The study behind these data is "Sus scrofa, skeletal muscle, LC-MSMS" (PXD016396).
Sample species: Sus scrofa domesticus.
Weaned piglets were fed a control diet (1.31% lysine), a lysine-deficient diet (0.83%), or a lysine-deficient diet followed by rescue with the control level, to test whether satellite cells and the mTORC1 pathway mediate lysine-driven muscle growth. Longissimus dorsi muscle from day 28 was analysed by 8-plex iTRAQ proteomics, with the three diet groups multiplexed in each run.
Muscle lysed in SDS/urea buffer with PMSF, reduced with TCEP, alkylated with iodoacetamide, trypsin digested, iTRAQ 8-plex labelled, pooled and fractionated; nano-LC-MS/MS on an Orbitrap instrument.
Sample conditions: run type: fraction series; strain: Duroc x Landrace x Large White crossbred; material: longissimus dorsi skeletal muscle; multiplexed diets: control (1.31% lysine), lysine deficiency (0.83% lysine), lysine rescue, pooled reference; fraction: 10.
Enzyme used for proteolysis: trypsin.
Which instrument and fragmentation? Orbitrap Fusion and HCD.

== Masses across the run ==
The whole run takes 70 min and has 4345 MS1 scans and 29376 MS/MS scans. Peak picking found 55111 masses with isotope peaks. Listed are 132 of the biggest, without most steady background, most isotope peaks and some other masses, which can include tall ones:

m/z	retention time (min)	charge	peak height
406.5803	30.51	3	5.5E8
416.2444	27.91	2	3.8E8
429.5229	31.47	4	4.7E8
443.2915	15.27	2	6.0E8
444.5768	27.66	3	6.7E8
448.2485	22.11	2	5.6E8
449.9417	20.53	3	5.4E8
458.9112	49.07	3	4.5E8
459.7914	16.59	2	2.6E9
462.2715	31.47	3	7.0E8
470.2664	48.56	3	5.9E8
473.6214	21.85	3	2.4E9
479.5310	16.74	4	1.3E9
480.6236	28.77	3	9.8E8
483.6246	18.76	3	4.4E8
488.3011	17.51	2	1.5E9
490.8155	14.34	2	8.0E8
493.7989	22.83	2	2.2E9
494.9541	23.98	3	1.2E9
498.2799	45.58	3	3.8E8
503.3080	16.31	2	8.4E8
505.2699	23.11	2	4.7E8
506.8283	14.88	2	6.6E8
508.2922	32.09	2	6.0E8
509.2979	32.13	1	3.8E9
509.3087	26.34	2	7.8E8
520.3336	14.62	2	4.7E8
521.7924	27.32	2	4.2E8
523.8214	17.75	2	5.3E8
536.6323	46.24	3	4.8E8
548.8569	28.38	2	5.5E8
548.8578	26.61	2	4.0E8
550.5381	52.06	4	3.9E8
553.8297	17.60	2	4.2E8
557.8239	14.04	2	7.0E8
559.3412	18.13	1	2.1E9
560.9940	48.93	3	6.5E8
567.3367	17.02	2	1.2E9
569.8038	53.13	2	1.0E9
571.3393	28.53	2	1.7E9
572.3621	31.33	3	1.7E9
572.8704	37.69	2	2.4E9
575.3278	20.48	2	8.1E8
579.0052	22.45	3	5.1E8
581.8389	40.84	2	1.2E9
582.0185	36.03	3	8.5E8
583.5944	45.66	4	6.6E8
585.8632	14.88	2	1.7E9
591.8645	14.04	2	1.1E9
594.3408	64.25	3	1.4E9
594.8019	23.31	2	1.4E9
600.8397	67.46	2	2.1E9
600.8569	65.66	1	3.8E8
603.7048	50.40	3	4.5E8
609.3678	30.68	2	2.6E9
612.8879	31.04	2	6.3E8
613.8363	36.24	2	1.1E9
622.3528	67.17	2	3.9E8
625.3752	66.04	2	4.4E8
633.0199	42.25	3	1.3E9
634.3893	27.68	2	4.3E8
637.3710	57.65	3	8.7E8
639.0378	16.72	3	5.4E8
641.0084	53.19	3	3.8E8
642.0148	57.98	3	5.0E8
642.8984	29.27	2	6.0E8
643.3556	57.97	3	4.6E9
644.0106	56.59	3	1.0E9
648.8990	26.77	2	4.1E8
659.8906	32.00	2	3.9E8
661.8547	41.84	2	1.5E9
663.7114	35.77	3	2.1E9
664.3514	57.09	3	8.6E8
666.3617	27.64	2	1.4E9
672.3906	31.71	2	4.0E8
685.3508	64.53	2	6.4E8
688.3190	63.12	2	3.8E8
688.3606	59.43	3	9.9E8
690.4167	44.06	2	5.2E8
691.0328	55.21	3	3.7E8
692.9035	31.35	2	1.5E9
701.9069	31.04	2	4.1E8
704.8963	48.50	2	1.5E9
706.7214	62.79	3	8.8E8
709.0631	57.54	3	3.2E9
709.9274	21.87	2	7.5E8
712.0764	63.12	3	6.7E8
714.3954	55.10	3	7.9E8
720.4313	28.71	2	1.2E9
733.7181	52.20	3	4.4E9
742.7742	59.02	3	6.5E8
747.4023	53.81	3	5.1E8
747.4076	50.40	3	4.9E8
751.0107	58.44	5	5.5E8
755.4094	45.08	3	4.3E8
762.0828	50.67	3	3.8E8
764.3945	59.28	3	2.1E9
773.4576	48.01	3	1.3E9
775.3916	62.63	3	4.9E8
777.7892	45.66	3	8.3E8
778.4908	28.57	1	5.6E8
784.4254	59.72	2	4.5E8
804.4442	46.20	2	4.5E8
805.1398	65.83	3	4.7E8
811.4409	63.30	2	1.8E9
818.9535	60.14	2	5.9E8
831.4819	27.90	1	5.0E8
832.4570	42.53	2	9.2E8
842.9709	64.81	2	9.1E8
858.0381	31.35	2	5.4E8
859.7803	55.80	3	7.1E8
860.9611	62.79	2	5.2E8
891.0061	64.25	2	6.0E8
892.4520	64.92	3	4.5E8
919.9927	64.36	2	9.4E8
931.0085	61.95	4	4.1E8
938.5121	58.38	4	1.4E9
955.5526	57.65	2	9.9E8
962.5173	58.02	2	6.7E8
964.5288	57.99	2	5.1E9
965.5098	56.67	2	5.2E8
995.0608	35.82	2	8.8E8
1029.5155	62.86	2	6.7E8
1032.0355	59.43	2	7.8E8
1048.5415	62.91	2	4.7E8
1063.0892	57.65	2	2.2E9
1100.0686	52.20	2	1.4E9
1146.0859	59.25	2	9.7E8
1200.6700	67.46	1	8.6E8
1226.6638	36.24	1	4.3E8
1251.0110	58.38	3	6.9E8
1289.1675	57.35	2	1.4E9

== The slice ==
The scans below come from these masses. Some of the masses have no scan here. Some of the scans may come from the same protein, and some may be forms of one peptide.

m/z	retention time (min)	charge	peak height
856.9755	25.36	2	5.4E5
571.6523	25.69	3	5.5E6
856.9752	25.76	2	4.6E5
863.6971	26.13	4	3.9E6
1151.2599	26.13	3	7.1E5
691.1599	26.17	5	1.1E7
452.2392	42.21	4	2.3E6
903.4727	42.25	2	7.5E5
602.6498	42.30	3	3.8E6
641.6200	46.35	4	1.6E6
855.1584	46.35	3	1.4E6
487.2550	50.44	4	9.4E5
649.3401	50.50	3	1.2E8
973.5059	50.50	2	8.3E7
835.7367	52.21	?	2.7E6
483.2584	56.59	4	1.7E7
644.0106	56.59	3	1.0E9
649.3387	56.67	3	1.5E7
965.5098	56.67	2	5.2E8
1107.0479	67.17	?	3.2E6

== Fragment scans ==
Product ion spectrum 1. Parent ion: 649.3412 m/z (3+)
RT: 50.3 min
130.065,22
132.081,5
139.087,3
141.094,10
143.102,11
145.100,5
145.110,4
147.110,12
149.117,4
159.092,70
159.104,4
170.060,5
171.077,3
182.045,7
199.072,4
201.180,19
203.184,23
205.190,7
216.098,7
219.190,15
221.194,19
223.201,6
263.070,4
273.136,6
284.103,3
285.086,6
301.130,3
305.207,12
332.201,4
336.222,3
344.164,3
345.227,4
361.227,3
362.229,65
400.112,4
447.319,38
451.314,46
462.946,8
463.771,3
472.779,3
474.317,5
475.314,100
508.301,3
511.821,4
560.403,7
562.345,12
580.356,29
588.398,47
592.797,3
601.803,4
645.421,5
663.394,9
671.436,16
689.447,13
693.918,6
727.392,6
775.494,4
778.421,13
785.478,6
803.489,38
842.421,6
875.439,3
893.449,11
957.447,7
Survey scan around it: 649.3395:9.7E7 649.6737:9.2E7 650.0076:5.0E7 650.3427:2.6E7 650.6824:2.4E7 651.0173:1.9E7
Marked peaks: 159.09 -> immonium W, 216.10 -> int(TN), 263.07 -> int(DM[Oxidation]), 301.13 -> int(NW), 362.23 -> b1, 447.32 -> a2, 451.31 -> y1, 475.31 -> b2, 560.40 -> a3, 562.35 -> y2-H2O, 580.36 -> y2, 588.40 -> b3, 663.39 -> y3-CH4SO, 671.44 -> b4-H2O, 689.45 -> b4, 727.39 -> y3, 775.49 -> a5, 778.42 -> y4-CH4SO, 785.48 -> b5-H2O, 803.49 -> b5, 842.42 -> y4, 893.45 -> y5-CH4SO, 957.45 -> y5
Proposed peptide: [iTRAQ8plex]-GIITNWDDM[Oxidation]EK[iTRAQ8plex]
How sure: 99%
Other candidates: nothing close

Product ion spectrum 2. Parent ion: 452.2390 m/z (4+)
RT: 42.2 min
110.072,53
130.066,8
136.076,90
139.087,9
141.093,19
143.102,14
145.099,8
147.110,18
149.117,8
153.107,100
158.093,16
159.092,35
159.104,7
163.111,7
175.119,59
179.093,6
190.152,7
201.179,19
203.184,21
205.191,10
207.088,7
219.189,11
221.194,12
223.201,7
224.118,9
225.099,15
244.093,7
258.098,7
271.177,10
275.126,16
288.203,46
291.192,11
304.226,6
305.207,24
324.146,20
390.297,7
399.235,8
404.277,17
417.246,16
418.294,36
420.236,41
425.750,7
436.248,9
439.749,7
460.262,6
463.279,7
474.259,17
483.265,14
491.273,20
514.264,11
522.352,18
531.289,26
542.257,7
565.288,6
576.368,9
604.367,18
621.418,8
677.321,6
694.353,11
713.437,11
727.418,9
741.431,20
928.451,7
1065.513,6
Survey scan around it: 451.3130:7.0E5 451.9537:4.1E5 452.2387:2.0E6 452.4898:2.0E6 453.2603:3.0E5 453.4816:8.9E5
Marked peaks: 110.07 -> immonium H, 136.08 -> immonium Y, 158.09 -> y1-NH3, 159.09 -> immonium W, 175.12 -> y1, 207.09 -> int(HS-H2O), 225.10 -> int(HS), 244.09 -> int(NE), 271.18 -> y2-NH3, 275.13 -> int(HH), 288.20 -> y2, 324.15 -> int(WH), 390.30 -> a1, 399.24 -> y3-H2O, 417.25 -> y3, 418.29 -> b1, 439.75 -> b4^2, 474.26 -> b5-H2O^2, 483.27 -> b5^2, 514.26 -> y4-NH3, 531.29 -> y4, 604.37 -> b2, 677.32 -> y5-NH3, 694.35 -> y5, 713.44 -> a3, 741.43 -> b3, 928.45 -> y7, 1065.51 -> y8
Proposed peptide: [iTRAQ8plex]-IWHHSFYNELR
How sure: 99%
Other candidates: nothing close

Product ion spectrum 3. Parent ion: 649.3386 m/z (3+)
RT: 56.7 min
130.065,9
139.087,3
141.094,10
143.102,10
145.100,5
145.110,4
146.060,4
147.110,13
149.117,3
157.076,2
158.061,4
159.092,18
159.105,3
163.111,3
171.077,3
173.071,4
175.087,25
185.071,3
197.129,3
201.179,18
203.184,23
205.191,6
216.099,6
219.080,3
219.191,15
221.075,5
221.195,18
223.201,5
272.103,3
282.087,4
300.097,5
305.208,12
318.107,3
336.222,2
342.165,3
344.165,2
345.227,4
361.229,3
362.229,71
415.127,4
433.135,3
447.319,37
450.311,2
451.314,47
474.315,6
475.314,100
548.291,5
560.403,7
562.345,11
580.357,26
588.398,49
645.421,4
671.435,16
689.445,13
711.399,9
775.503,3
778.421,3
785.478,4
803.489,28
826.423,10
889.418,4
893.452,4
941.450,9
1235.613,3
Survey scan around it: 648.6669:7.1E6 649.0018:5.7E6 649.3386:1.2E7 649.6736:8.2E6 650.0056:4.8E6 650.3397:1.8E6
Same precursor as scan 1, but 6 min later. A modification may sit on another residue here, which would move the fragments between the two sites. Recurring here: scan 1's b1, b2, b3, b4, b5, y1 and y2.
Marked peaks: 159.09 -> immonium W, 216.10 -> int(TN), 305.21 -> whole tag, 318.11 -> int(W[Oxidation]D), 362.23 -> b1, 433.14 -> int(W[Oxidation]DD), 447.32 -> a2, 451.31 -> y1, 475.31 -> b2, 560.40 -> a3, 562.35 -> y2-H2O, 580.36 -> y2, 588.40 -> b3, 671.44 -> b4-H2O, 689.45 -> b4, 711.40 -> y3, 785.48 -> b5-H2O, 803.49 -> b5, 826.42 -> y4, 941.45 -> y5, 1235.61 -> b8
Proposed peptide: [iTRAQ8plex]-GIITNW[Oxidation]DDMEK[iTRAQ8plex]
How sure: 99%
Other candidates: nothing close

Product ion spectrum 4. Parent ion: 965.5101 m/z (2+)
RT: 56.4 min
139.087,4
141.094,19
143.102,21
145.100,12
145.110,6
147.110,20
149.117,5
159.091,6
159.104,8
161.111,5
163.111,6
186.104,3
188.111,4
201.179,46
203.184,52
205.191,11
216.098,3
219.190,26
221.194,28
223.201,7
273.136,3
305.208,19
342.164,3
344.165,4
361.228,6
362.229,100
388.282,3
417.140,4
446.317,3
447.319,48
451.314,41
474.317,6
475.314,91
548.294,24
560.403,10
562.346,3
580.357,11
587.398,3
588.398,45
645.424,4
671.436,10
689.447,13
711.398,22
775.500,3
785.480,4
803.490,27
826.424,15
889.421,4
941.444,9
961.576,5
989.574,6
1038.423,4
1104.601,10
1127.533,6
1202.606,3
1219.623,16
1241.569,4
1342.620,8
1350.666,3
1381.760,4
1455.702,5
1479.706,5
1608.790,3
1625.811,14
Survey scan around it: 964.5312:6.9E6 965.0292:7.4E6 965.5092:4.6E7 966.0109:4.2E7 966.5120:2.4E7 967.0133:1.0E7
Against scan 3, this peptide measures about 15.99 Da lighter. The peaks in common include scan 3's b3, b4, b5, y1, y2, y3, y4 and y5. Moved by the same mass: that scan's b8 to 1219.62.
Marked peaks: 159.09 -> immonium W, 216.10 -> int(TN), 362.23 -> b1, 417.14 -> int(WDD), 447.32 -> a2, 451.31 -> y1, 475.31 -> b2, 560.40 -> a3, 562.35 -> y2-H2O, 580.36 -> y2, 588.40 -> b3, 671.44 -> b4-H2O, 689.45 -> b4, 711.40 -> y3, 785.48 -> b5-H2O, 803.49 -> b5, 826.42 -> y4, 941.44 -> y5, 961.58 -> a6, 989.57 -> b6, 1104.60 -> b7, 1127.53 -> y6, 1202.61 -> b8-NH3, 1219.62 -> b8, 1241.57 -> y7, 1342.62 -> y8, 1350.67 -> b9, 1455.70 -> y9, 1479.71 -> b10
Proposed peptide: [iTRAQ8plex]-GIITNWDDMEK[iTRAQ8plex]
How sure: 99%
Other candidates: nothing close

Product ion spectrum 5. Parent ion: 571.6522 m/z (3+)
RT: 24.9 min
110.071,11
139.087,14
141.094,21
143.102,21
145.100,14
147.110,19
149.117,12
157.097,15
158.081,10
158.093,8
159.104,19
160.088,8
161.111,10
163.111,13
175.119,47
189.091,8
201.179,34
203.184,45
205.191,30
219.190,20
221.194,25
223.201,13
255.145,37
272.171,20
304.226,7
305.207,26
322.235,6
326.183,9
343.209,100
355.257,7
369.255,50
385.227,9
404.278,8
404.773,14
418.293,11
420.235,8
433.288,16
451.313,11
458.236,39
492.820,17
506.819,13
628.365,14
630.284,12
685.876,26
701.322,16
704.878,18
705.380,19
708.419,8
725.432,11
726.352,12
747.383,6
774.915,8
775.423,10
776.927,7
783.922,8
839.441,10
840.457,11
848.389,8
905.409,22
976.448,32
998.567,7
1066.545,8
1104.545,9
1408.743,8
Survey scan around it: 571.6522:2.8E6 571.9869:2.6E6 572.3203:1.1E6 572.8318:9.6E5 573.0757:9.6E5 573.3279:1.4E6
Marked peaks: 158.09 -> y1-NH3, 175.12 -> y1, 255.15 -> y2-NH3, 272.17 -> y2, 326.18 -> y3-NH3, 343.21 -> y3, 369.26 -> b1^2, 404.77 -> b2^2, 433.29 -> b3^2, 458.24 -> y4, 506.82 -> b4^2, 628.37 -> b7^2, 630.28 -> y6, 685.88 -> b8^2, 701.32 -> y7, 848.39 -> y8, 905.41 -> y9, 976.45 -> y10
Proposed peptide: [iTRAQ8plex]-K[iTRAQ8plex]AGFAGDDAPR
How sure: 99%
Other candidates: nothing close

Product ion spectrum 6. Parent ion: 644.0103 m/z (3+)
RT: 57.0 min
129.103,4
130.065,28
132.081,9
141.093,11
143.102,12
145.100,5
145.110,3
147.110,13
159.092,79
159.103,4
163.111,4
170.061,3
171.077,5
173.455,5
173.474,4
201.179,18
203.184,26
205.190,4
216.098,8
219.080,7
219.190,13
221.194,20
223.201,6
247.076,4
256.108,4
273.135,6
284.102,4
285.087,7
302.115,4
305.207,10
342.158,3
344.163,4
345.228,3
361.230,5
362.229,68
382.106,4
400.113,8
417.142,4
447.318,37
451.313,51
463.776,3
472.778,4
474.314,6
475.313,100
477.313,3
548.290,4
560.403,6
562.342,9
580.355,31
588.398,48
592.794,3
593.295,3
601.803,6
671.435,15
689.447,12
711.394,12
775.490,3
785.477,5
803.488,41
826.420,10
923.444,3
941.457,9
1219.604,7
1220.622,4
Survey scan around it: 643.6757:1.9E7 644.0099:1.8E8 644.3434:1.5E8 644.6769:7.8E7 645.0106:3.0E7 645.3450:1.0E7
The same neutral mass as scan 4, in a different charge state. Recurring here: that scan's b4, b5, b8, y1, y2, y3, y4 and y5.
Marked peaks: 159.09 -> immonium W, 305.21 -> whole tag, 362.23 -> b1, 447.32 -> a2, 451.31 -> y1, 475.31 -> b2, 560.40 -> a3, 562.34 -> y2-H2O, 580.36 -> y2, 588.40 -> b3, 671.44 -> b4-H2O, 689.45 -> b4, 711.39 -> y3, 775.49 -> a5, 785.48 -> b5-H2O, 803.49 -> b5, 826.42 -> y4, 923.44 -> y5-H2O, 941.46 -> y5, 1219.60 -> b8
Proposed peptide: [iTRAQ8plex]-GIITNWDDMEK[iTRAQ8plex]
How sure: 99%
Other candidates: nothing close

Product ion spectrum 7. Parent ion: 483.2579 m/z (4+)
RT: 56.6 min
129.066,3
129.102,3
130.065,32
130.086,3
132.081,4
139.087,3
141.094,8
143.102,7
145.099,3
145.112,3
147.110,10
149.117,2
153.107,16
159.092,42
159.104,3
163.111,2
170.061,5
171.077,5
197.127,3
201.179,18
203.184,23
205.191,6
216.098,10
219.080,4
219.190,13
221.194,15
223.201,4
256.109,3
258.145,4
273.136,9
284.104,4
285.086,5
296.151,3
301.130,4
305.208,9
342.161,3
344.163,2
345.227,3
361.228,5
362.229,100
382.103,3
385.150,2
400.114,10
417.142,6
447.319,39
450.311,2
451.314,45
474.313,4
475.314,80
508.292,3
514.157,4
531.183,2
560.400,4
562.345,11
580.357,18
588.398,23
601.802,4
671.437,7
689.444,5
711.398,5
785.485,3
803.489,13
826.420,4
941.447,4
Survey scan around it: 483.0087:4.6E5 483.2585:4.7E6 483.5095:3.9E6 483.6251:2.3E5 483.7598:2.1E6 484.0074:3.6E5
The same neutral mass as scan 4, at another charge and at about the same time. Shared peaks include scan 4's b3, b4, b5, y1, y2, y3, y4 and y5.
Marked peaks: 159.09 -> immonium W, 216.10 -> int(TN), 305.21 -> whole tag, 362.23 -> b1, 447.32 -> a2, 451.31 -> y1, 475.31 -> b2, 531.18 -> int(NWDD), 560.40 -> a3, 562.35 -> y2-H2O, 580.36 -> y2, 588.40 -> b3, 671.44 -> b4-H2O, 689.44 -> b4, 711.40 -> y3, 803.49 -> b5, 826.42 -> y4, 941.45 -> y5
Proposed peptide: [iTRAQ8plex]-GIITNWDDMEK[iTRAQ8plex]
How sure: 99%
Other candidates: nothing close

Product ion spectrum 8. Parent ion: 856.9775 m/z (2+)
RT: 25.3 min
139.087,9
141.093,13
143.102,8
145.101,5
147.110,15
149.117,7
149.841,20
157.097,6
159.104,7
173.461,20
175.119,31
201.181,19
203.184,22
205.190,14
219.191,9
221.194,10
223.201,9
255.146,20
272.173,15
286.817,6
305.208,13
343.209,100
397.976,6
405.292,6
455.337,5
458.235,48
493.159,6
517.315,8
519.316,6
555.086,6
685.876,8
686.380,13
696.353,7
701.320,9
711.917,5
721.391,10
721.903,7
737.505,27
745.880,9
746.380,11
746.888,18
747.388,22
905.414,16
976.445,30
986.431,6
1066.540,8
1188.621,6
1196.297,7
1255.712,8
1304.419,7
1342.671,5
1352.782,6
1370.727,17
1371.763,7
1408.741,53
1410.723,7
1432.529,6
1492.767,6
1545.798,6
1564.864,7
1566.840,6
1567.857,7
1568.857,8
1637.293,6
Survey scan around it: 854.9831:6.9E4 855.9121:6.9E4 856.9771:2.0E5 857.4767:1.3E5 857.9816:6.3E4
The same neutral mass as scan 5, in a different charge state and at about the same time. Shared peaks include scan 5's b8^2, y1, y2, y3, y4, y7, y9 and y10.
Marked peaks: 175.12 -> y1, 255.15 -> y2-NH3, 272.17 -> y2, 343.21 -> y3, 458.24 -> y4, 685.88 -> b8^2, 701.32 -> y7, 721.39 -> b9^2, 737.51 -> b1, 905.41 -> y9, 976.45 -> y10, 1255.71 -> b7, 1370.73 -> b8
Proposed peptide: [iTRAQ8plex]-K[iTRAQ8plex]AGFAGDDAPR
How sure: 99%
Other candidates: nothing close

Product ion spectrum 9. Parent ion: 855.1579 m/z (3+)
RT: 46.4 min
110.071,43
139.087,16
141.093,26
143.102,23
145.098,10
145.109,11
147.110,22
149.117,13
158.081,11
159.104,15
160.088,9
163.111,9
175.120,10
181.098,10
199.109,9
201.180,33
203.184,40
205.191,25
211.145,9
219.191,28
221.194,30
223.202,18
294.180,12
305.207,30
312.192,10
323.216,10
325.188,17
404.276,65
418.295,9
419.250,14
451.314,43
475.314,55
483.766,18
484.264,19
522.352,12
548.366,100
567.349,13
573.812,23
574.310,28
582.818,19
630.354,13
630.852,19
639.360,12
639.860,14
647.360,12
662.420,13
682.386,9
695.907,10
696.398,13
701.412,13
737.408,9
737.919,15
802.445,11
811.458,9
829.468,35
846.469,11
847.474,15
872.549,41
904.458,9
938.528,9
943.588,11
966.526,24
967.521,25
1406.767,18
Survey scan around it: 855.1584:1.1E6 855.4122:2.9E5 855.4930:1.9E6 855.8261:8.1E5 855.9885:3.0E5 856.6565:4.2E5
Marked peaks: 110.07 -> immonium H, 325.19 -> int(PLN), 404.28 -> b1, 451.31 -> y1, 475.31 -> b2, 484.26 -> b6^2, 548.37 -> y2, 662.42 -> y3, 701.41 -> b4, 872.55 -> y5, 943.59 -> y6, 967.52 -> b6
Proposed peptide: [iTRAQ8plex]-VAPEEHPVLLTEAPLNPK[iTRAQ8plex] selected as M+1
How sure: 90%
Other candidates: nothing close

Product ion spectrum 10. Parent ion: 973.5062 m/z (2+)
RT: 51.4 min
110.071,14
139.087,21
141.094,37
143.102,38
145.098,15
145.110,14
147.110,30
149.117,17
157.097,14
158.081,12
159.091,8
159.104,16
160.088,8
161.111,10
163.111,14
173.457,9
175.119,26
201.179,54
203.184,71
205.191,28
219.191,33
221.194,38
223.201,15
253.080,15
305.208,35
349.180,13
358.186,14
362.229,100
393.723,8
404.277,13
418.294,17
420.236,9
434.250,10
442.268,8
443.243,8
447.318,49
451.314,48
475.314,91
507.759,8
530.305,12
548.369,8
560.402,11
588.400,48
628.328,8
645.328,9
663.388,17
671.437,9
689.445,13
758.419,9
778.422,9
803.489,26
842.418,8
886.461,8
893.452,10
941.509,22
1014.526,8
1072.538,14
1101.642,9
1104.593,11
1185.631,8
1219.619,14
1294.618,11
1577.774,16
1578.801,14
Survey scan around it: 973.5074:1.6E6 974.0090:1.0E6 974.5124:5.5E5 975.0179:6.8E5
The same neutral mass as scan 3, in a different charge state, but 5 min earlier. A modification may sit on another residue here, which would move the fragments between the two sites. Shared peaks include scan 3's b1, b2, b3, b4, b5 and y1.
Marked peaks: 159.09 -> immonium W, 305.21 -> whole tag, 362.23 -> b1, 447.32 -> a2, 451.31 -> y1, 475.31 -> b2, 560.40 -> a3, 588.40 -> b3, 671.44 -> b4-H2O, 689.45 -> b4, 778.42 -> y4-CH4SO, 803.49 -> b5, 842.42 -> y4, 893.45 -> y5-CH4SO, 941.51 -> prec-CH4SO^2, 1104.59 -> b7, 1219.62 -> b8, 1294.62 -> y8-CH4SO
Proposed peptide: [iTRAQ8plex]-GIITNWDDM[Oxidation]EK[iTRAQ8plex]
How sure: 99%
Other candidates: nothing close

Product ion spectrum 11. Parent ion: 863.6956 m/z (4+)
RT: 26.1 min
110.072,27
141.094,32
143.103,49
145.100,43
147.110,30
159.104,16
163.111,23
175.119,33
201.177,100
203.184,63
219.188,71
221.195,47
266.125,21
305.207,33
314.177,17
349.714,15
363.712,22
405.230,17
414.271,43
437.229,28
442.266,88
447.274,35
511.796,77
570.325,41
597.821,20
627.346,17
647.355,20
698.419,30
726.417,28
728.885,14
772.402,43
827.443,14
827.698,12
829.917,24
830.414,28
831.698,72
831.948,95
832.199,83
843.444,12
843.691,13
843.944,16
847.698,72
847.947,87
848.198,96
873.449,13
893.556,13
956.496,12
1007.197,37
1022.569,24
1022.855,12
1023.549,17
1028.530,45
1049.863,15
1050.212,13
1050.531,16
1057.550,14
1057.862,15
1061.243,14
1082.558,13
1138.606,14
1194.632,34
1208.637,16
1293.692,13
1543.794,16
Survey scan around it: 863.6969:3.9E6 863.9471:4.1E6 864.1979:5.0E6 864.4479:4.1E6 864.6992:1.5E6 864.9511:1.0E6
Marked peaks: 110.07 -> immonium H, 175.12 -> y1, 314.18 -> b3^2, 363.71 -> b4^2, 414.27 -> a1, 437.23 -> b5^2, 442.27 -> b1, 447.27 -> y5^2, 511.80 -> y6^2, 570.33 -> b2, 597.82 -> y8^2, 627.35 -> b3, 647.36 -> y9^2, 698.42 -> a4, 726.42 -> b4, 728.89 -> y10^2, 772.40 -> y11^2, 829.92 -> y12^2, 830.41 -> y12^2+i, 847.70 -> prec-CH4SO^4, 847.95 -> prec-CH4SO^4+i, 848.20 -> prec-CH4SO^4+2i, 873.45 -> b5, 1138.61 -> y15^2, 1194.63 -> y8, 1293.69 -> y9, 1543.79 -> y11
Proposed peptide: [iTRAQ8plex]-HQGVM[Oxidation]VGM[Oxidation]GQK[iTRAQ8plex]DSYVGDEAQSK[iTRAQ8plex]R
How sure: 99%
Other candidates: nothing close

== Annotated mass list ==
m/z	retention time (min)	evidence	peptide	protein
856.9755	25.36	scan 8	[iTRAQ8plex]-K[iTRAQ8plex]AGFAGDDAPR	ACTA1 (or a close relative)
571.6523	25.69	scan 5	[iTRAQ8plex]-K[iTRAQ8plex]AGFAGDDAPR	ACTA1 (or a close relative)
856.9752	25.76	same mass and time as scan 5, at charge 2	[iTRAQ8plex]-K[iTRAQ8plex]AGFAGDDAPR	ACTA1 (or a close relative)
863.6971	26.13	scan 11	[iTRAQ8plex]-HQGVM[Oxidation]VGM[Oxidation]GQK[iTRAQ8plex]DSYVGDEAQSK[iTRAQ8plex]R	ACTA1 (or a close relative)
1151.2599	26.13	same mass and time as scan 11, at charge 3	[iTRAQ8plex]-HQGVM[Oxidation]VGM[Oxidation]GQK[iTRAQ8plex]DSYVGDEAQSK[iTRAQ8plex]R	ACTA1 (or a close relative)
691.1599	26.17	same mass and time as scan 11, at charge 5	[iTRAQ8plex]-HQGVM[Oxidation]VGM[Oxidation]GQK[iTRAQ8plex]DSYVGDEAQSK[iTRAQ8plex]R	ACTA1 (or a close relative)
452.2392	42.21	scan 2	[iTRAQ8plex]-IWHHSFYNELR	a variant or close relative of ACTA1
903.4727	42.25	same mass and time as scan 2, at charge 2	[iTRAQ8plex]-IWHHSFYNELR	a variant or close relative of ACTA1
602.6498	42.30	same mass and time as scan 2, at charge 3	[iTRAQ8plex]-IWHHSFYNELR	a variant or close relative of ACTA1
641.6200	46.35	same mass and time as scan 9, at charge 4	[iTRAQ8plex]-VAPEEHPVLLTEAPLNPK[iTRAQ8plex] selected as M+1	-
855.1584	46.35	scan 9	[iTRAQ8plex]-VAPEEHPVLLTEAPLNPK[iTRAQ8plex] selected as M+1	-
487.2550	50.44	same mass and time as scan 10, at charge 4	[iTRAQ8plex]-GIITNWDDM[Oxidation]EK[iTRAQ8plex]	ACTA1
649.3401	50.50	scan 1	[iTRAQ8plex]-GIITNWDDM[Oxidation]EK[iTRAQ8plex]	ACTA1
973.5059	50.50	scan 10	[iTRAQ8plex]-GIITNWDDM[Oxidation]EK[iTRAQ8plex]	ACTA1
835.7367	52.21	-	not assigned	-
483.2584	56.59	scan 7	[iTRAQ8plex]-GIITNWDDMEK[iTRAQ8plex]	ACTA1
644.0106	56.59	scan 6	[iTRAQ8plex]-GIITNWDDMEK[iTRAQ8plex]	ACTA1
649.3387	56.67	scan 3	[iTRAQ8plex]-GIITNW[Oxidation]DDMEK[iTRAQ8plex]	ACTA1
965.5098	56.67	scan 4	[iTRAQ8plex]-GIITNWDDMEK[iTRAQ8plex]	ACTA1
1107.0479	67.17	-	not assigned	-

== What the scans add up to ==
- Scans 1, 2, 3, 4, 5, 6, 7, 8, 10 and 11: 4 peptides of Actin, alpha skeletal muscle (ACTA1, P68137) or of its close relatives.